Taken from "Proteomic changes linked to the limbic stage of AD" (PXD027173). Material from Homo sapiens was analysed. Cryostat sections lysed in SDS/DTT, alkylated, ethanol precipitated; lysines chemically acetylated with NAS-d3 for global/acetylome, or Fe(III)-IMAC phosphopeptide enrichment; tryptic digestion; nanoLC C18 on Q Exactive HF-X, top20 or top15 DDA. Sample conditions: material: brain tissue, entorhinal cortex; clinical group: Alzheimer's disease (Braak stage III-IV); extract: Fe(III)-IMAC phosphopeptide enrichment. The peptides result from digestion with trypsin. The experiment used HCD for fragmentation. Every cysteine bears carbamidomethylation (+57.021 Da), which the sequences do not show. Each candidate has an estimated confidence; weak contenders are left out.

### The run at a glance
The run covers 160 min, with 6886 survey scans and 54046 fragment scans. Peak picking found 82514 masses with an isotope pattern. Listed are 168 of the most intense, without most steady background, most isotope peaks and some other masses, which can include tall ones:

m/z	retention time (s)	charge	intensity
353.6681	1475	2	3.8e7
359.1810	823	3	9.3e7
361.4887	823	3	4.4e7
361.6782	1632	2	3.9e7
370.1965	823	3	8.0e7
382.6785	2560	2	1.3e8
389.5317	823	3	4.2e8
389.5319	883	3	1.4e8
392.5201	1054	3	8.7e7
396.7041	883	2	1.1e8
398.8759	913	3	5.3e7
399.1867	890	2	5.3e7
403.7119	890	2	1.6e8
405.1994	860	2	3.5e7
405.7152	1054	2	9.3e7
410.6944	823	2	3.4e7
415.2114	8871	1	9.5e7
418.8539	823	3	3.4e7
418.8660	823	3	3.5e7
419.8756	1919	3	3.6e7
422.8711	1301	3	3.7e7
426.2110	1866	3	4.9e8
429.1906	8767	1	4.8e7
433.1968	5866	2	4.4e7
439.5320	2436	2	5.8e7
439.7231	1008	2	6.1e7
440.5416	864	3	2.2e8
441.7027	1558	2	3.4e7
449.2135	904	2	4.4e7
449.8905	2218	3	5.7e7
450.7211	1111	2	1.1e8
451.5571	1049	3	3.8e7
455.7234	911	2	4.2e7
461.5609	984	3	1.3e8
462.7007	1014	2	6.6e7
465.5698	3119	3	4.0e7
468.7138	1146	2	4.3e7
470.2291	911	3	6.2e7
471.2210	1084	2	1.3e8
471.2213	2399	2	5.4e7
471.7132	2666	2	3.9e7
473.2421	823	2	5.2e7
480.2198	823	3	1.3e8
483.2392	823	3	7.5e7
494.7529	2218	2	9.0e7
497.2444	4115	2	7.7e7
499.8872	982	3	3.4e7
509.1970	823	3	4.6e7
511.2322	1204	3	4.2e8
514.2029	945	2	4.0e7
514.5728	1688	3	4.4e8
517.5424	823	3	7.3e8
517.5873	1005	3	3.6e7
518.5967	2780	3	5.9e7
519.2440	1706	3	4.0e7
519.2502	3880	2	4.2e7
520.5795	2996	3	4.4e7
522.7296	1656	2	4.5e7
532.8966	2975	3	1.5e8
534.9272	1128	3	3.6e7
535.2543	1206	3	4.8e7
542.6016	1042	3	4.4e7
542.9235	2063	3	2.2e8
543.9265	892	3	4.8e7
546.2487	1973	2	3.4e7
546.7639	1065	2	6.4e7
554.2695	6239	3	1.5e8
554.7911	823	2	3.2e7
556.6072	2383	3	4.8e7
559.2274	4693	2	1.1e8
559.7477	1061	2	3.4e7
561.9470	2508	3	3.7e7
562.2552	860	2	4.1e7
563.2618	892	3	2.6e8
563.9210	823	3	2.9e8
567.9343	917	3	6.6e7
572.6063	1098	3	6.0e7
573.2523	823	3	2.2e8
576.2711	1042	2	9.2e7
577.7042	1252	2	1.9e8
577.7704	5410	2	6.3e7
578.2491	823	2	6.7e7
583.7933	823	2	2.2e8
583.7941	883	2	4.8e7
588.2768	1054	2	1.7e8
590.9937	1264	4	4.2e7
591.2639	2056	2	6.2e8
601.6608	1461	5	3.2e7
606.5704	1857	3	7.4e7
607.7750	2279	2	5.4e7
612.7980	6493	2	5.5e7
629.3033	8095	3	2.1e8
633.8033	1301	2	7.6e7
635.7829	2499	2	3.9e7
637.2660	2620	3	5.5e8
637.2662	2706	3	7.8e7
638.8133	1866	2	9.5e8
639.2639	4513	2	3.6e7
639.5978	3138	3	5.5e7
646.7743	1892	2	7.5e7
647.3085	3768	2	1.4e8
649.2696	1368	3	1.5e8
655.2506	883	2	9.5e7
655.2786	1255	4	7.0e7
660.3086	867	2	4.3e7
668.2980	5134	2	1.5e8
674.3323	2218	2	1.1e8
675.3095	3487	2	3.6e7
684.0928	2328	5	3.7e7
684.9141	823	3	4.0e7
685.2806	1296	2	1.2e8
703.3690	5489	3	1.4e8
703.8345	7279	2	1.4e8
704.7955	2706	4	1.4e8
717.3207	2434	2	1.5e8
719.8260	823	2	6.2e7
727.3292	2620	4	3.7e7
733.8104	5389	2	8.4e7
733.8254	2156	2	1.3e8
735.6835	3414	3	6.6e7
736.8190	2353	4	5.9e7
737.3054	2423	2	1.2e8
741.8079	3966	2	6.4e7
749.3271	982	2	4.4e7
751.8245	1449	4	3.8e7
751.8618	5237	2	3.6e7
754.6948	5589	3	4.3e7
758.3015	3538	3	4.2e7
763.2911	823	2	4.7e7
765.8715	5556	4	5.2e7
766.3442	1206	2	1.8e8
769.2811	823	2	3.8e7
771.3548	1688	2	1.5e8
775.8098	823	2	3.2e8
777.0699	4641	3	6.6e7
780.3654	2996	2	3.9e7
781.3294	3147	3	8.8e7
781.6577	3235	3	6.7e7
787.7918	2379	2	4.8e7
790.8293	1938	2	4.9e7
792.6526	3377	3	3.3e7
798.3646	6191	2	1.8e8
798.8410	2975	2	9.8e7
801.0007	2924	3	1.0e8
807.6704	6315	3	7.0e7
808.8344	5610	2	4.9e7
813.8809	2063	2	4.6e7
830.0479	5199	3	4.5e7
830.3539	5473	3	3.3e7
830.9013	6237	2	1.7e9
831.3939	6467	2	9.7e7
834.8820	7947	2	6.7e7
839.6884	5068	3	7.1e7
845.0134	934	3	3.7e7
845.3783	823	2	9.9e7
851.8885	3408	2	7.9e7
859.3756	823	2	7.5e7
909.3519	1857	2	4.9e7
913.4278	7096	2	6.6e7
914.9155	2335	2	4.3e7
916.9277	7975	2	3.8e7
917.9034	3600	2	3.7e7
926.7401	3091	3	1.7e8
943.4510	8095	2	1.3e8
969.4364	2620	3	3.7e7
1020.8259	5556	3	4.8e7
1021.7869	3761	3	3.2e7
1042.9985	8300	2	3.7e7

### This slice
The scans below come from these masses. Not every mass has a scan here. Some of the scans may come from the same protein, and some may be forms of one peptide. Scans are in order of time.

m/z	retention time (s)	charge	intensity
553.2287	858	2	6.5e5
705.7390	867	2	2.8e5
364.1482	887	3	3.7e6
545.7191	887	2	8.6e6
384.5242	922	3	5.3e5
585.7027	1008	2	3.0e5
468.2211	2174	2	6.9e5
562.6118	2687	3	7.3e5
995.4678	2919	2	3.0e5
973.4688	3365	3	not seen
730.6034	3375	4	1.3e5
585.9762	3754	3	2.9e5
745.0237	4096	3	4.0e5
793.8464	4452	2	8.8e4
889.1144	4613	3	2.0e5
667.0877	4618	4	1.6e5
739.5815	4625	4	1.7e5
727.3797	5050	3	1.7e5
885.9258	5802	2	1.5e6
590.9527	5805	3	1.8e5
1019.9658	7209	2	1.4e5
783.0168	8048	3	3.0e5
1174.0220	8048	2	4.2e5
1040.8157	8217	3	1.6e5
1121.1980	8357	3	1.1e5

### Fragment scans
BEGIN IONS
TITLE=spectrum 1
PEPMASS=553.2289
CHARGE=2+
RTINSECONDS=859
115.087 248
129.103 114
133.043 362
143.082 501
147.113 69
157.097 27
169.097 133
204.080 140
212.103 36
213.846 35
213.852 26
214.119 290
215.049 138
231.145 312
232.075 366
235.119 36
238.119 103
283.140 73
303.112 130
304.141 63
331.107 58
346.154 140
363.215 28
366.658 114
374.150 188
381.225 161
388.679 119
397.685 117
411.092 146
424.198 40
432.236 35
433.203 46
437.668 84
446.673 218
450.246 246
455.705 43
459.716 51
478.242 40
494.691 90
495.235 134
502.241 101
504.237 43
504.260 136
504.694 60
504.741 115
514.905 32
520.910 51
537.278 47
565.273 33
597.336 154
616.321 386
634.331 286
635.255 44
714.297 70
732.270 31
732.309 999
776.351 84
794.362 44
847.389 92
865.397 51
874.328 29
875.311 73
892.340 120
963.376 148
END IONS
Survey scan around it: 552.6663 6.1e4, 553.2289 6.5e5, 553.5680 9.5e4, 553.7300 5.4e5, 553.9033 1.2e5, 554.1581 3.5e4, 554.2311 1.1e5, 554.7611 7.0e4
Identified fragments: {"147.113": "y1 +K", "381.225": "y3 +PH", "635.255": "y5 +SS[Phospho]", "732.309": "y6 +P", "366.658": "y6^2", "892.340": "y7 +C", "446.673": "y7^2", "963.376": "y8 +A", "143.082": "b2 +AA", "214.119": "b3 +A", "374.150": "b4 +C", "129.103": "y1-18", "363.215": "y3-18", "450.246": "y4-98", "537.278": "y5-98", "634.331": "y6-98", "714.297": "y6-18", "794.362": "y7-98", "874.328": "y7-18", "875.311": "y7-17", "397.685": "y7-98^2", "437.668": "y7-18^2", "865.397": "y8-98", "433.203": "y8-98^2", "115.087": "a2", "346.154": "a4", "504.237": "p-98^2", "204.080": "internal AC-28", "232.075": "internal AC", "235.119": "internal PH", "303.112": "internal AAC", "133.043": "immonium C(cam)"}
Peptide call: AAACPSS[Phospho]PHK
How sure: 0.98
From: SLIT-ROBO Rho GTPase-activating protein 3 (SRGAP3, O43295)

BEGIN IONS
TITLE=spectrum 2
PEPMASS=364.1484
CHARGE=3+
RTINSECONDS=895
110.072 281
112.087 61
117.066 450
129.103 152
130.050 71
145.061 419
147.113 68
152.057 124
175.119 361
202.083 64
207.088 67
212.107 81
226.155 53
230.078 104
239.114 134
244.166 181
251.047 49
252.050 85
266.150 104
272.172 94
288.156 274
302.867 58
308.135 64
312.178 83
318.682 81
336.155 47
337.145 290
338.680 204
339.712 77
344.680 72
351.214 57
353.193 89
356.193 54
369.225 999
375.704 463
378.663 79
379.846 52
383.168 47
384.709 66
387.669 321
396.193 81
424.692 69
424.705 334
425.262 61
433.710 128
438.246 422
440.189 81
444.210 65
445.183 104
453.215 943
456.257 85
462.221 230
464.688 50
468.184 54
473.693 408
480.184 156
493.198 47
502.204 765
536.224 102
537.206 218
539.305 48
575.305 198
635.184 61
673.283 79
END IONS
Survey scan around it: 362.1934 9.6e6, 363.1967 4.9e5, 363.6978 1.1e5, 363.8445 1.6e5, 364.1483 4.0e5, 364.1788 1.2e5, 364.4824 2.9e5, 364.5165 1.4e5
Identified fragments: {"175.119": "y1 +R", "272.172": "y2 +P", "369.225": "y3 +P", "536.224": "y4 +S[Phospho]", "673.283": "y5 +H", "337.145": "y5^2", "387.669": "y6^2 +T", "445.183": "y7^2 +D", "473.693": "y8^2 +G", "502.204": "y9^2 +G", "145.061": "b2 +SG", "202.083": "b3 +G", "351.214": "y3-18", "438.246": "y4-98", "575.305": "y5-98", "288.156": "y5-98^2", "338.680": "y6-98^2", "378.663": "y6-18^2", "396.193": "y7-98^2", "424.705": "y8-98^2", "464.688": "y8-18^2", "453.215": "y9-98^2", "493.198": "y9-18^2", "537.206": "b6-18", "117.066": "a2", "230.078": "internal GGD", "239.114": "internal TH", "110.072": "immonium H", "112.087": "immonium R-17"}
Peptide call: SGGDTHS[Phospho]PPR
How sure: 0.99
From: SLIT-ROBO Rho GTPase-activating protein 3 (SRGAP3, O43295)

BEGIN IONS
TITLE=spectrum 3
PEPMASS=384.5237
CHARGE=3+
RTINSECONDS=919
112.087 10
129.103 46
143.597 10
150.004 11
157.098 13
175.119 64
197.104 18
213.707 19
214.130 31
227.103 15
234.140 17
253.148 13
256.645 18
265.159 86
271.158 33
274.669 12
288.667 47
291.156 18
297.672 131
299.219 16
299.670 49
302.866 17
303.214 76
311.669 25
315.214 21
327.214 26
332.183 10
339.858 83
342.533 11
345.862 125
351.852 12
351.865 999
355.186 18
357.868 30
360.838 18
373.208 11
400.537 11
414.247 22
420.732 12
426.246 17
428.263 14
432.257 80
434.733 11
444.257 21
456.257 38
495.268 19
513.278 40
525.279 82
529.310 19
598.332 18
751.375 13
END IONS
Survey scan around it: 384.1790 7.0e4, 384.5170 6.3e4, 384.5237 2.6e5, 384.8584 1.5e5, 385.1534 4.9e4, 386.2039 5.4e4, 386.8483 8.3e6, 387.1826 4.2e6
Identified fragments: {"175.119": "y1 +R", "303.214": "y2 +K", "432.257": "y3 +E", "529.310": "y4 +P", "265.159": "y4^2", "214.130": "b2 +GR", "327.214": "b3 +I", "456.257": "b4 +E", "143.597": "y2-17^2", "414.247": "y3-18", "256.645": "y4-17^2", "598.332": "y5-98", "299.670": "y5-98^2", "420.732": "y7-98^2", "197.104": "b2-17", "525.279": "b5-98", "311.669": "b6-98^2", "751.375": "b7-98", "299.219": "a3", "428.263": "a4", "351.865": "p-98^3", "227.103": "internal PE", "112.087": "immonium R-17"}
Peptide call: GRIES[Phospho]PEKR
How sure: 0.99
From: SLIT-ROBO Rho GTPase-activating protein 3 (SRGAP3, O43295)

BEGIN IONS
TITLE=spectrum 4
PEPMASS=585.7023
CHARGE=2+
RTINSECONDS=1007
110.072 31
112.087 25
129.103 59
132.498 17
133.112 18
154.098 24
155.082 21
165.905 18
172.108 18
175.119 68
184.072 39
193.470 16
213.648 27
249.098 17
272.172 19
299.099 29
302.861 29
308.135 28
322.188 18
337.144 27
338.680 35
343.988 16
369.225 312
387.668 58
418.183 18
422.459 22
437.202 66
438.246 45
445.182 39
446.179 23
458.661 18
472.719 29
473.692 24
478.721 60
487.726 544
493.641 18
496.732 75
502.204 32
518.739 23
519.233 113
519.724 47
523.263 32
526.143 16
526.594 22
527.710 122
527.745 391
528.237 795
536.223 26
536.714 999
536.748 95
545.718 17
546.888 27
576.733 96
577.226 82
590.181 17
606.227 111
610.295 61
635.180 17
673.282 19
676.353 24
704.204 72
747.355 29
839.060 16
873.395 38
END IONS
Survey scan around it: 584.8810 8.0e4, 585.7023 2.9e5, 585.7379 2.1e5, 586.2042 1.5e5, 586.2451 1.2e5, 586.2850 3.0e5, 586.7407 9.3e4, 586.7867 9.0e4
Against scan 2, this peptide measures about 79.97 Da heavier. Shared peaks include scan 2's y3, y4, y5, y5^2, y6^2, y7^2, y8^2 and y9^2.
Identified fragments: {"175.119": "y1 +R", "272.172": "y2 +P", "369.225": "y3 +P", "536.223": "y4 +S[Phospho]", "673.282": "y5 +H", "337.144": "y5^2", "387.668": "y6^2 +T", "445.182": "y7^2 +D", "473.692": "y8^2 +G", "502.204": "y9^2 +G", "635.180": "b6", "438.246": "y4-98", "676.353": "y6-98", "338.680": "y6-98^2", "184.072": "b3-98", "299.099": "b4-98", "704.204": "b7-98", "536.714": "p-98^2", "110.072": "immonium H", "112.087": "immonium R-17"}
Peptide call: S[Phospho]GGDTHS[Phospho]PPR
How sure: 0.99
From: SLIT-ROBO Rho GTPase-activating protein 3 (SRGAP3, O43295)

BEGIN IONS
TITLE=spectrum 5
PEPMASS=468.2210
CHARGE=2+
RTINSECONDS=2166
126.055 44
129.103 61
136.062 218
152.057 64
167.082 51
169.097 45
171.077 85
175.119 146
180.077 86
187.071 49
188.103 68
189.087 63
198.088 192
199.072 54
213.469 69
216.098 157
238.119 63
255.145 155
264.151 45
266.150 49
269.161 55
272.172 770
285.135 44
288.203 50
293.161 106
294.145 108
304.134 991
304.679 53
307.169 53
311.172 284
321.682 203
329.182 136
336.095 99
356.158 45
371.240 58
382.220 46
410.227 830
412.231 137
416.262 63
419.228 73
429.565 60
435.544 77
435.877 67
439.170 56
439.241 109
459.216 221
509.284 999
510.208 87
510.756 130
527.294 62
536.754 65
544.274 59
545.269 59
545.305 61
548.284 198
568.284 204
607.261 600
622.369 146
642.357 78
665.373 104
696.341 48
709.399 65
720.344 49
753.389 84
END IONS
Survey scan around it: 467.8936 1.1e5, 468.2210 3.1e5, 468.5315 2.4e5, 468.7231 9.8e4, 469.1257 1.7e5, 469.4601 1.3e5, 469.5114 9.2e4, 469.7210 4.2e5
Identified fragments: {"175.119": "y1 +R", "272.172": "y2 +P", "439.170": "y3 +S[Phospho]", "510.208": "y4 +A", "607.261": "y5 +P", "304.134": "y5^2", "720.344": "y6 +L", "216.098": "b2 +QS", "329.182": "b3 +L", "255.145": "y2-17", "412.231": "y4-98", "509.284": "y5-98", "622.369": "y6-98", "709.399": "y7-98", "198.088": "b2-18", "199.072": "b2-17", "311.172": "b3-18", "188.103": "a2", "419.228": "p-98^2", "459.216": "p-18^2", "169.097": "internal PA", "336.095": "internal PAS[Phospho]"}
Peptide call: QSLPAS[Phospho]PR
How sure: 0.99
From: MAP7 domain-containing protein 1 (MAP7D1, Q3KQU3)

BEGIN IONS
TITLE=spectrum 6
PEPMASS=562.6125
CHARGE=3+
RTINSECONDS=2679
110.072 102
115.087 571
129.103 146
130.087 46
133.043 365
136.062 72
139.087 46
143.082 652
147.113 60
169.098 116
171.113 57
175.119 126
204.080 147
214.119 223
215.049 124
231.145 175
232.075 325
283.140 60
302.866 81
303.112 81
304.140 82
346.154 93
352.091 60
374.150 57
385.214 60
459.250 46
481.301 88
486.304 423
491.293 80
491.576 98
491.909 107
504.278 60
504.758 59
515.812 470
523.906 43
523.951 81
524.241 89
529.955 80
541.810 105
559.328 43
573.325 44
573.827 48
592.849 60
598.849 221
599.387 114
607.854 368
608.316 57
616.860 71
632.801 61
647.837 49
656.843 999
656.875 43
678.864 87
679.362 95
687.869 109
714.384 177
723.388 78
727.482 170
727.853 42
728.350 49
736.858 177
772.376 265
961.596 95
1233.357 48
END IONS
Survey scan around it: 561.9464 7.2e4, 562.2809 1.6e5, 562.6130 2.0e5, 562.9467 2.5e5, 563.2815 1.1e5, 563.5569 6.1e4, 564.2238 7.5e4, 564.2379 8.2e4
Relative to scan 1, this peptide measures about 580.37 Da heavier. Recurring here: that scan's b2, b3 and b4. Shifted by that mass, divided by the ion's charge: that scan's y1 to 727.482 (y6 here), y3 to 961.596 (y8 here), y6^2 to 656.843 (y11^2 here), y7^2 to 736.858 (y12^2 here).
Identified fragments: {"175.119": "y1 +R", "486.304": "y4 +PLT", "599.387": "y5 +I", "727.482": "y6 +K", "961.596": "y8 +PH", "481.301": "y8^2", "608.316": "y10^2 +SS[Phospho]", "656.843": "y11^2 +P", "736.858": "y12^2 +C", "491.576": "y12^3", "772.376": "y13^2 +A", "143.082": "b2 +AA", "214.119": "b3 +A", "374.150": "b4 +C", "515.812": "y9-98^2", "559.328": "y10-98^2", "607.854": "y11-98^2", "647.837": "y11-18^2", "687.869": "y12-98^2", "727.853": "y12-18^2", "728.350": "y12-17^2", "723.388": "y13-98^2", "115.087": "a2", "346.154": "a4", "529.955": "p-98^3", "204.080": "internal AC-28", "232.075": "internal AC", "303.112": "internal AAC", "352.091": "internal PSS[Phospho]", "110.072": "immonium H", "133.043": "immonium C(cam)", "491.909": "y12^3 M+1"}
Peptide call: AAACPSS[Phospho]PHKIPLTR
How sure: 0.98
From: SLIT-ROBO Rho GTPase-activating protein 3 (SRGAP3, O43295)

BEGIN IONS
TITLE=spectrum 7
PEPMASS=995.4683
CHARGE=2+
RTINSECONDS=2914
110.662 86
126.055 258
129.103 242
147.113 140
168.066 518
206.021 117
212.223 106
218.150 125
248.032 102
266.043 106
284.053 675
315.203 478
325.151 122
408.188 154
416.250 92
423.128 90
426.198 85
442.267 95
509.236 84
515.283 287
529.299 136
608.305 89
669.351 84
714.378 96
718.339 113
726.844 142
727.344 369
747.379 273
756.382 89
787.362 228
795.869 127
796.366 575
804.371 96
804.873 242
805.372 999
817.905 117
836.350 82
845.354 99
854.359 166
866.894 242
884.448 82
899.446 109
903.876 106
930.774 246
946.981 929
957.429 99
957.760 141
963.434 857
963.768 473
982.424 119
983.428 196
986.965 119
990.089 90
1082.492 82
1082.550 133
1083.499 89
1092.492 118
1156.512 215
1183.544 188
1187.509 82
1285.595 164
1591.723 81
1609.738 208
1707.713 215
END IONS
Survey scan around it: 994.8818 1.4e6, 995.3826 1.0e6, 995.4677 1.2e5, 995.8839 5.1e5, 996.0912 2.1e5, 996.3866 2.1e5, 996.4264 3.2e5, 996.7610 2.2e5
Identified fragments: {"147.113": "y1 +K", "442.267": "y4 +PPT", "529.299": "y5 +S", "899.446": "y9", "129.103": "y1-18", "986.965": "p-17^2"}
Peptide call: RSSQPS[Phospho]PTAVPASDSPPTK
How sure: 0.40
Runners-up: RSSQPSPT[Phospho]AVPASDSPPTK, probability 0.05; RSS[Phospho]QPSPTAVPASDSPPTK, probability 0.05; another sequence or form, probability 0.50
From: MAP7 domain-containing protein 1 (MAP7D1, Q3KQU3), if the peptide is right

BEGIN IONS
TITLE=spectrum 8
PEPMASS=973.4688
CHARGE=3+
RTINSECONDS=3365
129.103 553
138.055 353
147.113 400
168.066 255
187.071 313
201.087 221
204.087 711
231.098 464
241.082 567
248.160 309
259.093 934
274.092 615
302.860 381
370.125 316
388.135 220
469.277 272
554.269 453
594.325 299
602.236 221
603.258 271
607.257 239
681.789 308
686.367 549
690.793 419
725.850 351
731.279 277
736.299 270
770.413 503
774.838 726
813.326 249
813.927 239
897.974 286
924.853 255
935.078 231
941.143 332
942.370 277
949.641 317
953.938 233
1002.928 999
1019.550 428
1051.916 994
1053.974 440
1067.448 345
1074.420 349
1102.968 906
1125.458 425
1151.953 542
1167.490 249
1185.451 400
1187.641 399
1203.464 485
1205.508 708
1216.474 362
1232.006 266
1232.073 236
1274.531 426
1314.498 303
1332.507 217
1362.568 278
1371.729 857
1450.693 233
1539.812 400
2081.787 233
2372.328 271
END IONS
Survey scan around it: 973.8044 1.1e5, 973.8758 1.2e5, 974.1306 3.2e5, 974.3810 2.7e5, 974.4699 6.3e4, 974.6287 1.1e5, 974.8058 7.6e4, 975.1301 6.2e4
Identified fragments: {"147.113": "y1 +K", "469.277": "y4 +PPQ", "1019.550": "y10", "1187.641": "y12 +PA", "594.325": "y12^2", "1371.729": "y14 +PS", "686.367": "y14^2", "1539.812": "y16 +PA", "770.413": "y16^2", "813.927": "y17^2 +S", "897.974": "y19^2 +PA", "129.103": "y1-18", "1362.568": "b13-17", "681.789": "b13-17^2"}
Peptide call: RAS[Phospho]NEKESAAPASPAPSPAPSPTPAPPQK
How sure: 0.45
Runners-up: RASNEKES[Phospho]AAPASPAPSPAPSPTPAPPQK, probability 0.45
From: MAP7 domain-containing protein 1 (MAP7D1, Q3KQU3)

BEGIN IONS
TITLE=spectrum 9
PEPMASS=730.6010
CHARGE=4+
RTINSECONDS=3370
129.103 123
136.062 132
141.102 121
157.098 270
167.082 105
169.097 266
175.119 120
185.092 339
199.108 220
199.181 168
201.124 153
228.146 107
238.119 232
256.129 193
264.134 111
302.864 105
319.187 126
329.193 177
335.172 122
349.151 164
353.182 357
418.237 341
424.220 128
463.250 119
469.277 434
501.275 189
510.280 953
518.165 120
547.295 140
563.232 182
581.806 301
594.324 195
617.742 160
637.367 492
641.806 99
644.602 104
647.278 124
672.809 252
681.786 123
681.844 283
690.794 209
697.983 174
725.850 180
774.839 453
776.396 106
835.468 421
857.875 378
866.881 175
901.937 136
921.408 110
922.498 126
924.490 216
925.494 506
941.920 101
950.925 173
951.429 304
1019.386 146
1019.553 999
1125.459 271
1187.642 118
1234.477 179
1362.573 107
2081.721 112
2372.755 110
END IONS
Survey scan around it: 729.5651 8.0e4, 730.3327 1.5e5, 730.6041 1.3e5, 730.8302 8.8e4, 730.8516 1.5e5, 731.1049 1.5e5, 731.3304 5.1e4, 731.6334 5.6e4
Identified fragments: {"469.277": "y4", "637.367": "y6 +PA", "319.187": "y6^2", "835.468": "y8 +PT", "418.237": "y8^2", "922.498": "y9 +S", "1019.553": "y10 +P", "510.280": "y10^2", "1187.642": "y12 +PA", "594.324": "y12^2", "228.146": "b2 +RA", "1125.459": "b10", "563.232": "b10^2", "647.278": "b12^2 +PA", "690.794": "b13^2 +S", "774.839": "b15^2 +PA", "866.881": "b17^2 +PS", "950.925": "b19^2 +PA", "129.103": "y1-18", "501.275": "y10-18^2", "924.490": "y20-18^2", "335.172": "b6-18^2", "1362.573": "b13-18", "641.806": "b13-98^2", "681.786": "b13-18^2", "725.850": "b15-98^2", "857.875": "b17-18^2", "901.937": "b19-98^2", "941.920": "b19-18^2", "141.102": "internal AP-28", "157.098": "internal SP-28", "167.082": "internal SP-18", "169.097": "internal AP", "185.092": "internal SP", "199.108": "internal PT", "238.119": "internal PAS-18", "256.129": "internal PAS", "353.182": "internal PASP", "424.220": "internal PASPA", "951.429": "b19^2 M+1"}
Peptide call: RASN[Deamidated]EKES[Phospho]AAPASPAPSPAPSPTPAPPQK
How sure: 0.90
From: MAP7 domain-containing protein 1 (MAP7D1, Q3KQU3)

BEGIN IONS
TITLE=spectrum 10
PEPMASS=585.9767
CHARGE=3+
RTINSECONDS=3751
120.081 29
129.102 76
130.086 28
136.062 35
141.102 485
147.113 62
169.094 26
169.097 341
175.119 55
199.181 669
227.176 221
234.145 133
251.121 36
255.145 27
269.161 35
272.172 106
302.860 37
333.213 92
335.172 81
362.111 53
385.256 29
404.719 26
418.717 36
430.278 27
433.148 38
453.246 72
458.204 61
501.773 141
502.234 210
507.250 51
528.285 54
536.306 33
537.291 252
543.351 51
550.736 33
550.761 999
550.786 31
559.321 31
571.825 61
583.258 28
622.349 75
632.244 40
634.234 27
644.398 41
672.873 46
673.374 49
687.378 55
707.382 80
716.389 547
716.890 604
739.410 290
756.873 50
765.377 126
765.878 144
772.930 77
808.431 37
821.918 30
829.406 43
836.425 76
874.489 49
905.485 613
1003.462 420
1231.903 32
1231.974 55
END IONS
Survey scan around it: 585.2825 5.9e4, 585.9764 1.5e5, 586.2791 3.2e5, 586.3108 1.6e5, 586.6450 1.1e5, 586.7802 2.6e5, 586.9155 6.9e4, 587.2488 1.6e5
Identified fragments: {"147.113": "y1 +K", "234.145": "y2 +S", "333.213": "y3 +V", "543.351": "y5 +PI", "644.398": "y6 +T", "874.489": "y8 +TE", "765.377": "y14^2", "821.918": "y15^2 +I", "227.176": "b2 +II", "129.102": "y1-18", "130.086": "y1-17", "536.306": "y10-98^2", "571.825": "y11-98^2", "622.349": "y12-98^2", "672.873": "y13-98^2", "716.389": "y14-98^2", "772.930": "y15-98^2", "199.181": "a2", "673.374": "y13-98^2 M+1", "716.890": "y14-98^2 M+1", "765.878": "y14^2 M+1"}
Peptide call: IISTTAS[Phospho]KTETPIVSK
How sure: 0.95
From: Vesicle-associated membrane protein-associated protein B/C (VAPB, O95292)

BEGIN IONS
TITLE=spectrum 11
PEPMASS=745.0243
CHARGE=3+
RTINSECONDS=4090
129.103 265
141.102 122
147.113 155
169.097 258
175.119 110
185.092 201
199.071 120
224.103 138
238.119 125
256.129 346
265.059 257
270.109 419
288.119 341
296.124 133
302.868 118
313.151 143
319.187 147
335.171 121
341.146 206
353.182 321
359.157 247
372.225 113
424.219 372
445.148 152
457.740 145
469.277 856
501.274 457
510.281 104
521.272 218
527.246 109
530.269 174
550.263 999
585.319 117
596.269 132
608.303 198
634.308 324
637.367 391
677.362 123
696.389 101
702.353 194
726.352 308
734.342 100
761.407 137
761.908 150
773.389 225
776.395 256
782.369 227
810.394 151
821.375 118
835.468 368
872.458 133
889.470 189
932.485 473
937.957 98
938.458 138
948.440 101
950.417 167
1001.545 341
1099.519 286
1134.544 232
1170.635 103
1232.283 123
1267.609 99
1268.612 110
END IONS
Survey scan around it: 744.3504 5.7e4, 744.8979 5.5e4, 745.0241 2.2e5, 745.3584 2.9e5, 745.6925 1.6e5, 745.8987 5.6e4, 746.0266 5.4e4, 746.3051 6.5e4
Against scan 9, this peptide measures about 686.32 Da lighter. Shared peaks include that scan's y4, y6, y6^2 and y8.
Identified fragments: {"147.113": "y1 +K", "372.225": "y3 +PQ", "469.277": "y4 +P", "637.367": "y6 +PA", "319.187": "y6^2", "835.468": "y8 +PT", "1099.519": "y10 +PS[Phospho]", "550.263": "y10^2", "1267.609": "y12 +PA", "634.308": "y12^2", "726.352": "y14^2 +PS", "810.394": "y16^2 +PA", "937.957": "y19^2 +PAS", "288.119": "b3 +ESA", "359.157": "b4 +A", "527.246": "b6 +PA", "782.369": "b9 +SPA", "1134.544": "b13", "129.103": "y1-18", "1001.545": "y10-98", "501.274": "y10-98^2", "585.319": "y12-98^2", "677.362": "y14-98^2", "761.407": "y16-98^2", "199.071": "b2-18", "270.109": "b3-18", "341.146": "b4-18", "596.269": "b7-18", "948.440": "b11-18", "141.102": "internal AP-28", "169.097": "internal AP", "185.092": "internal SP", "238.119": "internal PAS-18", "256.129": "internal PAS", "265.059": "internal PS[Phospho]", "353.182": "internal PASP", "424.219": "internal PASPA", "521.272": "internal PASPAP", "761.908": "y16-98^2 M+1", "938.458": "y19^2 M+1", "1268.612": "y12 M+1"}
Peptide call: ESAAPASPAPSPAPS[Phospho]PTPAPPQK
How sure: 0.99
From: MAP7 domain-containing protein 1 (MAP7D1, Q3KQU3)

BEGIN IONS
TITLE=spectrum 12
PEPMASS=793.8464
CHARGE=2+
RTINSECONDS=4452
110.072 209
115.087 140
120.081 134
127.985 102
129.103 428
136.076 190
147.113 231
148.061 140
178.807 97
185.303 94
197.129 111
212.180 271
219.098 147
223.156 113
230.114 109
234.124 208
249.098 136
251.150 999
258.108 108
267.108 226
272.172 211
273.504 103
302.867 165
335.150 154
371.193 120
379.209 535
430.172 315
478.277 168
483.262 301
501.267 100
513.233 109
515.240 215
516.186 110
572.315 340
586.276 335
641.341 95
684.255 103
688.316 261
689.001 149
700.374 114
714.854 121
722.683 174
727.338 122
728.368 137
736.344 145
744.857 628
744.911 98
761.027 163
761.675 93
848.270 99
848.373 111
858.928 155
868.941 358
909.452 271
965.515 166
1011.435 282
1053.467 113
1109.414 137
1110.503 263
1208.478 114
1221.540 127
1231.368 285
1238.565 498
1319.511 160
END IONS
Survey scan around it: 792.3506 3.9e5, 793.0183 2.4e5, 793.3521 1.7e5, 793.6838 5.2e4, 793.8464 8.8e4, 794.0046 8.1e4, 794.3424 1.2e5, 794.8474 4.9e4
Identified fragments: {"335.150": "y2 +CR", "684.255": "y5 +APT[Phospho]", "1109.414": "y8 +YFD", "1208.478": "y9 +V", "251.150": "b2 +LH", "379.209": "b3 +Q", "478.277": "b4 +V", "641.341": "b5 +Y", "515.240": "y4-98", "586.276": "y5-98", "848.373": "y7-98", "1011.435": "y8-98", "1110.503": "y9-98", "1238.565": "y10-98", "1319.511": "y10-17", "688.316": "y11-98^2", "223.156": "a2", "744.857": "p-98^2", "110.072": "immonium H", "120.081": "immonium F", "136.076": "immonium Y"}
Peptide call: LHQVYFDAPT[Phospho]CR
How sure: 0.99
From: Synaptophysin (SYP, P08247)

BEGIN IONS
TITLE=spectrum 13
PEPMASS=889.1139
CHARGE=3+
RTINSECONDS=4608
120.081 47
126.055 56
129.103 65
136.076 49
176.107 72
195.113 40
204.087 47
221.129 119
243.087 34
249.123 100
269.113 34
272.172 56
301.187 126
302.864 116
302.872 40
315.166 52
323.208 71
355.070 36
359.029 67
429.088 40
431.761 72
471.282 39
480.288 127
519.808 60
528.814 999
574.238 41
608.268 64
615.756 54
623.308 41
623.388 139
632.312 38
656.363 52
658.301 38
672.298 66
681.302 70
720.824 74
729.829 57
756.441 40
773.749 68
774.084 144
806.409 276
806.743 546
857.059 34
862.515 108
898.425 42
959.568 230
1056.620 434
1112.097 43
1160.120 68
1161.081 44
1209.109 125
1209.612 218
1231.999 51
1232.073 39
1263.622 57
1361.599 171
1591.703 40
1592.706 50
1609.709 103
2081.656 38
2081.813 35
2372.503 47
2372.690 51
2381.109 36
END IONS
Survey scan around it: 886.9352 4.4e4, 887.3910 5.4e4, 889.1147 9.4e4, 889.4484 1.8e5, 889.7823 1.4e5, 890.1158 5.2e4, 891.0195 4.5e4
Identified fragments: {"301.187": "y3 +PGK", "623.388": "y6 +PPK", "862.515": "y9 +PAA", "431.761": "y9^2", "959.568": "y10 +P", "480.288": "y10^2", "1056.620": "y11 +P", "528.814": "y11^2", "1209.109": "y24^2", "806.409": "y24^3", "249.123": "b2 +FT", "1609.709": "b15", "129.103": "y1-18", "1160.120": "y24-98^2", "1591.703": "b15-18", "221.129": "a2", "195.113": "internal PP", "323.208": "internal PPK", "656.363": "internal PSKETL", "120.081": "immonium F", "806.743": "y24^3 M+1", "1209.612": "y24^2 M+1", "1592.706": "b15-18 M+1"}
Peptide call: FTPPAESGS[Phospho]PSKETLPPPAAPPKPGK
How sure: 0.30
Runners-up: FTPPAESGSPS[Phospho]KETLPPPAAPPKPGK, probability 0.15; FTPPAES[Phospho]GSPSKETLPPPAAPPKPGK, probability 0.05; FTPPAESGSPSKET[Phospho]LPPPAAPPKPGK, probability 0.05; another sequence or form, probability 0.45
From: Ras-associated and pleckstrin homology domains-containing protein 1 (RAPH1, Q70E73), if the peptide is right

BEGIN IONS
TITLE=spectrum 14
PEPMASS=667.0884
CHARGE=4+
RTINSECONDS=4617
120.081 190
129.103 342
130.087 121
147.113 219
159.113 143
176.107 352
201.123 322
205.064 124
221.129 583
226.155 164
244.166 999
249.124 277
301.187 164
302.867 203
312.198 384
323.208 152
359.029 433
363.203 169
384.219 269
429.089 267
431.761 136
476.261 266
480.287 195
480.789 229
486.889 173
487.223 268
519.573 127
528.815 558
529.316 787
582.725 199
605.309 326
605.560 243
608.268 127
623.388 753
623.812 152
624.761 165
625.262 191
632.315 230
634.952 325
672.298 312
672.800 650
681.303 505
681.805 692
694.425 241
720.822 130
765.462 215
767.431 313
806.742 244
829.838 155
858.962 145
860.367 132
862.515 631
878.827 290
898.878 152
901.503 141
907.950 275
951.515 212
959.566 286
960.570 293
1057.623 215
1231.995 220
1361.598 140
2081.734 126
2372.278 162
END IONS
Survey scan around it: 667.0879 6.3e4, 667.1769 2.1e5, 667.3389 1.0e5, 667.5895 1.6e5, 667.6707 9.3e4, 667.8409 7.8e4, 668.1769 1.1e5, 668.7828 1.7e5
Identified fragments: {"147.113": "y1 +K", "301.187": "y3 +PG", "623.388": "y6 +PPK", "312.198": "y6^2", "694.425": "y7 +A", "765.462": "y8 +A", "862.515": "y9 +P", "431.761": "y9^2", "959.566": "y10 +P", "480.287": "y10^2", "528.815": "y11^2 +P", "249.124": "b2 +FT", "129.103": "y1-18", "130.087": "y1-17", "625.262": "b12-17^2", "221.129": "a2", "323.208": "internal PPK", "363.203": "internal PPPA", "120.081": "immonium F", "480.789": "y10^2 M+1", "960.570": "y10 M+1"}
Peptide call: FTPPAESGS[Phospho]PSKETLPPPAAPPKPGK
How sure: 0.55
Runners-up: FTPPAES[Phospho]GSPSKETLPPPAAPPKPGK, probability 0.15; FTPPAESGSPS[Phospho]KETLPPPAAPPKPGK, probability 0.15; FTPPAESGSPSKET[Phospho]LPPPAAPPKPGK, probability 0.05
From: Ras-associated and pleckstrin homology domains-containing protein 1 (RAPH1, Q70E73)

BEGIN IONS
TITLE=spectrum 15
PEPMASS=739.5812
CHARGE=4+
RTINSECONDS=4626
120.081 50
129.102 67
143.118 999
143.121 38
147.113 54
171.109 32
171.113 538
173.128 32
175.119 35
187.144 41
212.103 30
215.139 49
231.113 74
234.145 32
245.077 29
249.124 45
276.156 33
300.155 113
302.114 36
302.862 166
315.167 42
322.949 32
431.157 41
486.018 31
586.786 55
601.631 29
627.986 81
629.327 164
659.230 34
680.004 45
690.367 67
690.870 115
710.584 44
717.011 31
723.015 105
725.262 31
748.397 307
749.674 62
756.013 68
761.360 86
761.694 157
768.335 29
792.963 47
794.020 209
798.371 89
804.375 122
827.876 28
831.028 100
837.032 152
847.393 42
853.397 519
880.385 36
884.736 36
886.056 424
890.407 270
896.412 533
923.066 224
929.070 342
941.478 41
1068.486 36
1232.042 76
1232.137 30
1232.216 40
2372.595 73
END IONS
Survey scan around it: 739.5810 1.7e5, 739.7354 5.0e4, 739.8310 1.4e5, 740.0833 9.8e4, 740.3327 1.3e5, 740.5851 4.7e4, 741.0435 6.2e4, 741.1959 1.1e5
Identified fragments: {"147.113": "y1 +K", "276.156": "y2 +E", "629.327": "y5 +PQQ", "315.167": "y5^2", "748.397": "y13^2", "941.478": "y16^2 +DRD", "627.986": "y16^3", "1068.486": "y18^2 +SS[Phospho]", "794.020": "y20^3 +DE", "837.032": "y21^3 +E", "886.056": "y22^3 +F", "929.070": "y23^3 +E", "171.113": "b2 +GI", "300.155": "b3 +E", "129.102": "y1-18", "143.118": "a2", "245.077": "internal ED", "120.081": "immonium F"}
Peptide call: GIEFEDESS[Phospho]DRDARPALETQPQQEK
How sure: 0.45
Runners-up: GIEFEDES[Phospho]SDRDARPALETQPQQEK, probability 0.40
From: Soluble lamin-associated protein of 75 kDa (FAM169A, Q9Y6X4)

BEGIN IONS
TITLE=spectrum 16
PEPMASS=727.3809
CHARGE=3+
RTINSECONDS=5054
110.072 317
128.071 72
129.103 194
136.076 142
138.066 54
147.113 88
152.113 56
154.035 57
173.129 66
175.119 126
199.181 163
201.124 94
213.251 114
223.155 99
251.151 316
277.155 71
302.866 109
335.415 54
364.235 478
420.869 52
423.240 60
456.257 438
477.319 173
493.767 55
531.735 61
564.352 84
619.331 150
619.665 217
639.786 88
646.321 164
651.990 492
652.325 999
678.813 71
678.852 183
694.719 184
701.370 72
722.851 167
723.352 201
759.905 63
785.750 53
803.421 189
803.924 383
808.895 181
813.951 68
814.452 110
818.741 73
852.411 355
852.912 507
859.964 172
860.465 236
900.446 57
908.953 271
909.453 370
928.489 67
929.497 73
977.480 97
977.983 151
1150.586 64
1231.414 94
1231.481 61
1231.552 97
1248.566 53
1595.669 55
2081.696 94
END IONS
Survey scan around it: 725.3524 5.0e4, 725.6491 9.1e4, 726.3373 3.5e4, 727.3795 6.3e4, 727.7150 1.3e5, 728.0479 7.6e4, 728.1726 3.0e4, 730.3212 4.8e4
Identified fragments: {"175.119": "y1 +R", "456.257": "y4 +PPS", "722.851": "y13^2", "808.895": "y15^2 +TA", "852.411": "y16^2 +S", "908.953": "y17^2 +L", "977.480": "y18^2 +H", "651.990": "y18^3", "364.235": "b3 +LIH", "477.319": "b4 +L", "564.352": "b5 +S", "759.905": "y15-98^2", "803.421": "y16-98^2", "859.964": "y17-98^2", "900.446": "y17-17^2", "928.489": "y18-98^2", "813.951": "b16-98^2", "199.181": "a2", "694.719": "p-98^3", "110.072": "immonium H", "652.325": "y18^3 M+1", "723.352": "y13^2 M+1", "814.452": "b16-98^2 M+1", "852.912": "y16^2 M+1", "860.465": "y17-98^2 M+1", "909.453": "y17^2 M+1", "977.983": "y18^2 M+1"}
Peptide call: LIHLSTAPEASLPARS[Phospho]PPSR
How sure: 0.85
Runners-up: another sequence or form, probability 0.15
From: Adhesion G protein-coupled receptor B1 (ADGRB1, O14514)

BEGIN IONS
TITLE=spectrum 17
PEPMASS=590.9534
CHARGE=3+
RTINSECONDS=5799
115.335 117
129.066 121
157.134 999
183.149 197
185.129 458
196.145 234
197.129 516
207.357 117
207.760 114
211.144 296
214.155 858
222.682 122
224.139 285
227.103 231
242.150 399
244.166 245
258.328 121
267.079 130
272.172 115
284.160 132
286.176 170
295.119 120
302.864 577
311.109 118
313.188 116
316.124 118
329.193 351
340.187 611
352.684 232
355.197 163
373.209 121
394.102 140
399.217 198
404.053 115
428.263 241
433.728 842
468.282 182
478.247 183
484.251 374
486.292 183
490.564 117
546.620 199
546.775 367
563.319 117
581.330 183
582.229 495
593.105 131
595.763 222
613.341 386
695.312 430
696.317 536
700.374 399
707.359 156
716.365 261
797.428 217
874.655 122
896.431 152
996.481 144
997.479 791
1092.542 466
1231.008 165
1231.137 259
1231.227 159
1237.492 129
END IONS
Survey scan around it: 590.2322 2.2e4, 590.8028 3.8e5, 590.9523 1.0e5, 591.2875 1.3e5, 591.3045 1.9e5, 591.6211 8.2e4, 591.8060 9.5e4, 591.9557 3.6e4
Identified fragments: {"272.172": "y2 +PR", "329.193": "y3 +G", "428.263": "y4 +V", "613.341": "y6 +GQ", "700.374": "y7 +S", "797.428": "y8 +P", "399.217": "y8^2", "595.763": "y11^2 +PES[Phospho]", "242.150": "b2 +QL", "581.330": "b5 +PLE", "433.728": "y9-98^2", "1092.542": "y11-98", "546.775": "y11-98^2", "716.365": "y14-98^2", "224.139": "b2-18", "563.319": "b5-18", "214.155": "a2", "340.187": "internal PLE", "394.102": "internal PES[Phospho]"}
Peptide call: QLPLEPES[Phospho]PSGQVGPR
How sure: 0.99
From: MAP7 domain-containing protein 1 (MAP7D1, Q3KQU3)

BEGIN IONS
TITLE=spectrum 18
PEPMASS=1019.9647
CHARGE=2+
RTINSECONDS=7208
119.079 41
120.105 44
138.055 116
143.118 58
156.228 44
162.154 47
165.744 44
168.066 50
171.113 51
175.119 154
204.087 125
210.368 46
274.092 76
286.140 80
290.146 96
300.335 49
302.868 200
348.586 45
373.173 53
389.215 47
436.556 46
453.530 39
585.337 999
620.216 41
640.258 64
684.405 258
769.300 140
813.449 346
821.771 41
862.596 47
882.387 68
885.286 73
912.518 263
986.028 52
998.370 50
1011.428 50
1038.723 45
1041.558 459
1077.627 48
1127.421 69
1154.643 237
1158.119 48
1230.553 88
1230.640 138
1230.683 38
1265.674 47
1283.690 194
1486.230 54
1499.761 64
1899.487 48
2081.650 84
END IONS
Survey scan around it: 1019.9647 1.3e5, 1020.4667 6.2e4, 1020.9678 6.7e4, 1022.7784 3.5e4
Identified fragments: {"175.119": "y1 +R", "290.146": "y2 +D", "389.215": "y3 +V", "585.337": "y5 +PV", "684.405": "y6 +V", "813.449": "y7 +E", "912.518": "y8 +V", "1041.558": "y9 +E", "1154.643": "y10 +I", "1283.690": "y11 +E", "1499.761": "y13 +SE", "171.113": "b2 +AV", "286.140": "b3 +D", "373.173": "b4 +S", "885.286": "b8", "998.370": "b9 +I", "1127.421": "b10 +E", "1265.674": "y11-18", "143.118": "a2"}
Peptide call: AVDSS[Phospho]SEEIEVEVPVVDR
How sure: 0.85
Runners-up: AVDS[Phospho]SSEEIEVEVPVVDR, probability 0.05
From: Soluble lamin-associated protein of 75 kDa (FAM169A, Q9Y6X4)

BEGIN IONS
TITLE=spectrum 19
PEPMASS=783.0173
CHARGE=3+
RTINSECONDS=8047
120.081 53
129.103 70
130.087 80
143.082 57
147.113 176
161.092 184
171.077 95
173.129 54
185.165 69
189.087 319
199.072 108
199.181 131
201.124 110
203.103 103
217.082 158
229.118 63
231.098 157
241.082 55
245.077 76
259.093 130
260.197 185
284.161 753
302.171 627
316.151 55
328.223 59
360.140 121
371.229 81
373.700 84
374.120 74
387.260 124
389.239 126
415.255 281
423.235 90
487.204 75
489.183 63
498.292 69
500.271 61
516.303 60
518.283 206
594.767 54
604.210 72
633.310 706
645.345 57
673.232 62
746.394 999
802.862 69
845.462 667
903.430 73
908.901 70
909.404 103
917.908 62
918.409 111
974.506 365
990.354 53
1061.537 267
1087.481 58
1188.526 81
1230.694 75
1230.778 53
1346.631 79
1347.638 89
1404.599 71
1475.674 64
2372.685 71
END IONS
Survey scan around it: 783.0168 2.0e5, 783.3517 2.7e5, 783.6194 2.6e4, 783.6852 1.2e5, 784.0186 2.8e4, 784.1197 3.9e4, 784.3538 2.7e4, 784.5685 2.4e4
Identified fragments: {"147.113": "y1 +K", "260.197": "y2 +L", "389.239": "y3 +E", "518.283": "y4 +E", "633.310": "y5 +D", "746.394": "y6 +L", "373.700": "y6^2", "845.462": "y7 +V", "423.235": "y7^2", "974.506": "y8 +E", "1061.537": "y9 +S", "189.087": "b2 +TS", "302.171": "b3 +L", "415.255": "b4 +I", "516.303": "b5 +T", "645.345": "b6 +E", "903.430": "b8 +EE", "129.103": "y1-18", "130.087": "y1-17", "371.229": "y3-18", "500.271": "y4-18", "1346.631": "y12-98", "1475.674": "y13-98", "802.862": "y14-98^2", "917.908": "y16-98^2", "171.077": "b2-18", "284.161": "b3-18", "498.292": "b5-18", "1087.481": "b10-98", "1188.526": "b11-98", "1404.599": "b13-98", "161.092": "a2", "387.260": "a4", "173.129": "internal SL-28", "199.072": "internal SE-18", "201.124": "internal SL", "203.103": "internal TE-28", "217.082": "internal SE", "229.118": "internal EV", "231.098": "internal TE", "241.082": "internal EE-18", "245.077": "internal ED", "259.093": "internal EE", "316.151": "internal SEV", "328.223": "internal LIT", "360.140": "internal TEE", "374.120": "internal EED", "487.204": "internal LDEE", "489.183": "internal TEEE", "918.409": "y16-98^2 M+1", "1347.638": "y12-98 M+1"}
Peptide call: TSLITEEEDS[Phospho]TSEVLDEELK
How sure: 0.90
Runners-up: TSLITEEEDST[Phospho]SEVLDEELK, probability 0.10
From: Soluble lamin-associated protein of 75 kDa (FAM169A, Q9Y6X4)

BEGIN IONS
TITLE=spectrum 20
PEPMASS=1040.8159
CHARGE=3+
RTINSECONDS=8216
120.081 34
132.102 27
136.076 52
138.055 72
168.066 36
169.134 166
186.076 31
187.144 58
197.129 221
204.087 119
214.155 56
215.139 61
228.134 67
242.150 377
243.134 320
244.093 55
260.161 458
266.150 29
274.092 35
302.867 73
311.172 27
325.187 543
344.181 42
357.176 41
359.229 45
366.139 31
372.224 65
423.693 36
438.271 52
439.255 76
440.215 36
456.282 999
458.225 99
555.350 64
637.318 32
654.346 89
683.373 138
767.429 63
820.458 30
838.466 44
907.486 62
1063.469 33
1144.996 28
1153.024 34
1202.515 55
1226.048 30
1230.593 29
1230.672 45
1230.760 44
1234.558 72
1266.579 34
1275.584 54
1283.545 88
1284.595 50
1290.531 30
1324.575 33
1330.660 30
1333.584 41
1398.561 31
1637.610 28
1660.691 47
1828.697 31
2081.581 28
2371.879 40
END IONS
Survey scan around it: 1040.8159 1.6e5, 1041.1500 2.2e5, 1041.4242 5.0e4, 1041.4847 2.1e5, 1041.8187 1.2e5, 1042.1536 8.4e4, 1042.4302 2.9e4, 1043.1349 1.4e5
Identified fragments: {"132.102": "y1 +L", "260.161": "y2 +Q", "359.229": "y3 +V", "456.282": "y4 +P", "555.350": "y5 +V", "215.139": "b2 +TL", "344.181": "b3 +E", "458.225": "b4 +N", "654.346": "b6 +PV", "767.429": "b7 +L", "838.466": "b8 +A", "1144.996": "b21^2", "1283.545": "b23^2 +NY", "242.150": "y2-18", "243.134": "y2-17", "438.271": "y4-18", "439.255": "y4-17", "1230.593": "y11-18", "197.129": "b2-18", "440.215": "b4-18", "637.318": "b6-17", "820.458": "b8-18", "907.486": "b9-98", "1153.024": "b22-98^2", "1234.558": "b23-98^2", "1324.575": "b24-17^2", "187.144": "a2", "228.134": "internal VQ", "244.093": "internal EN", "311.172": "internal NPV", "325.187": "internal PVQ", "357.176": "internal LEN", "136.076": "immonium Y"}
Peptide call: TLENPVLAS[Phospho]PPKEDEDGASEENYVPVQL
How sure: 0.70
Runners-up: TLENPVLASPPKEDEDGAS[Phospho]EENYVPVQL, probability 0.30
From: Transient receptor potential cation channel subfamily V member 2 (TRPV2, Q9Y5S1)

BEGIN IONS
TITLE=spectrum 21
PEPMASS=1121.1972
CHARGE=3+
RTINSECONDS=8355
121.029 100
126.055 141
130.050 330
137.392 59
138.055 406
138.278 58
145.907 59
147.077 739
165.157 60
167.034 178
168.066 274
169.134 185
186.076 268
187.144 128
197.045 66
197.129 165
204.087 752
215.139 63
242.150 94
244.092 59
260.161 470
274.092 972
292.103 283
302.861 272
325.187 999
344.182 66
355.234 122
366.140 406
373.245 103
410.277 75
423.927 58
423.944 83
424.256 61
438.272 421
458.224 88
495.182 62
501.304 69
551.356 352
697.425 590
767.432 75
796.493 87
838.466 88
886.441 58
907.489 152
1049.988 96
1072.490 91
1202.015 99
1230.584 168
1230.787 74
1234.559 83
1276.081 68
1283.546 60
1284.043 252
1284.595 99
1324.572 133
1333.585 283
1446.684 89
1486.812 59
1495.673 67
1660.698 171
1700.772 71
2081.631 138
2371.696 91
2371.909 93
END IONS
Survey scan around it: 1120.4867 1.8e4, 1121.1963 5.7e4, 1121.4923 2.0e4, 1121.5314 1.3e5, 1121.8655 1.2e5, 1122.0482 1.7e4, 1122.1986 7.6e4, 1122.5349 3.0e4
Identified fragments: {"147.077": "y1 +Q", "260.161": "y2 +L", "373.245": "y3 +L", "501.304": "y4 +Q", "697.425": "y6 +PV", "796.493": "y7 +V", "215.139": "b2 +TL", "344.182": "b3 +E", "458.224": "b4 +N", "767.432": "b7 +PVL", "838.466": "b8 +A", "1700.772": "b15", "1202.015": "b22^2", "1283.546": "b23^2 +Y", "130.050": "y1-17", "242.150": "y2-18", "355.234": "y3-18", "197.129": "b2-18", "907.489": "b9-98", "1234.559": "b23-98^2", "1324.572": "b24-17^2", "187.144": "a2", "244.092": "internal DGA", "325.187": "internal PVQ", "424.256": "internal NPVL", "438.272": "internal PVQL", "551.356": "internal PVQLL"}
Peptide call: TLENPVLAS[Phospho]PPKEDEDGASEENYVPVQLLQ
How sure: 0.85
Runners-up: another sequence or form, probability 0.15
From: Transient receptor potential cation channel subfamily V member 2 (TRPV2, Q9Y5S1)

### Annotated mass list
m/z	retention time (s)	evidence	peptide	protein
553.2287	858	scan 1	AAACPSS[Phospho]PHK	SRGAP3
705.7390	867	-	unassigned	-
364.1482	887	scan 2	SGGDTHS[Phospho]PPR	SRGAP3
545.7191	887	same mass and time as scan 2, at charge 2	SGGDTHS[Phospho]PPR	SRGAP3
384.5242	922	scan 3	GRIES[Phospho]PEKR	SRGAP3
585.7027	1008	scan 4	S[Phospho]GGDTHS[Phospho]PPR	SRGAP3
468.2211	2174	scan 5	QSLPAS[Phospho]PR	MAP7D1
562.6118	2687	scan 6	AAACPSS[Phospho]PHKIPLTR	SRGAP3
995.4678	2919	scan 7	RSSQPS[Phospho]PTAVPASDSPPTK (only a guess)	MAP7D1, if the peptide is right
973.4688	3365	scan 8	RAS[Phospho]NEKESAAPASPAPSPAPSPTPAPPQK (site uncertain)	MAP7D1
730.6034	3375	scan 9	RASN[Deamidated]EKES[Phospho]AAPASPAPSPAPSPTPAPPQK	MAP7D1
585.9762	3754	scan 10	IISTTAS[Phospho]KTETPIVSK	VAPB
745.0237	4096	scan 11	ESAAPASPAPSPAPS[Phospho]PTPAPPQK	MAP7D1
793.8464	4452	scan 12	LHQVYFDAPT[Phospho]CR	SYP
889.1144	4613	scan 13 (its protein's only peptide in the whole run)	FTPPAESGS[Phospho]PSKETLPPPAAPPKPGK (only a guess)	RAPH1, if the peptide is right (rests on one peptide)
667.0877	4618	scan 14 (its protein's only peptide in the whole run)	FTPPAESGS[Phospho]PSKETLPPPAAPPKPGK (site uncertain)	RAPH1 (rests on one peptide)
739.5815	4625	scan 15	GIEFEDESS[Phospho]DRDARPALETQPQQEK (site uncertain)	FAM169A
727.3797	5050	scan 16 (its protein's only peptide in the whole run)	LIHLSTAPEASLPARS[Phospho]PPSR	ADGRB1 (rests on one peptide)
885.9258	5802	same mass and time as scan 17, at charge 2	QLPLEPES[Phospho]PSGQVGPR	MAP7D1
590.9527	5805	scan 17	QLPLEPES[Phospho]PSGQVGPR	MAP7D1
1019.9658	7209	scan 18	AVDSS[Phospho]SEEIEVEVPVVDR (site uncertain)	FAM169A
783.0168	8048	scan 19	TSLITEEEDS[Phospho]TSEVLDEELK (site uncertain)	FAM169A
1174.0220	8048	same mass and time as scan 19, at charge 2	TSLITEEEDS[Phospho]TSEVLDEELK (site uncertain)	FAM169A
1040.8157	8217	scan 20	TLENPVLAS[Phospho]PPKEDEDGASEENYVPVQL (site uncertain)	TRPV2
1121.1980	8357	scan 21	TLENPVLAS[Phospho]PPKEDEDGASEENYVPVQLLQ	TRPV2

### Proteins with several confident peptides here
- Scans 1, 2, 3, 4 and 6: 4 peptides of SLIT-ROBO Rho GTPase-activating protein 3 (SRGAP3, O43295). These scans cover residues 868-877 and 889-912 of its 1099 residues.
- Scans 5, 8, 9, 11 and 17: 4 peptides of MAP7 domain-containing protein 1 (MAP7D1, Q3KQU3). These scans cover residues 63-78, 441-448 and 532-560 of its 841 residues. Scan 7 may belong here too.
- Scans 15, 18 and 19: 3 peptides of Soluble lamin-associated protein of 75 kDa (FAM169A, Q9Y6X4). These scans cover residues 391-415, 438-457 and 632-649 of its 670 residues.
- Scans 20 and 21: 2 peptides of Transient receptor potential cation channel subfamily V member 2 (TRPV2, Q9Y5S1). These scans cover residues 733-762 of its 764 residues.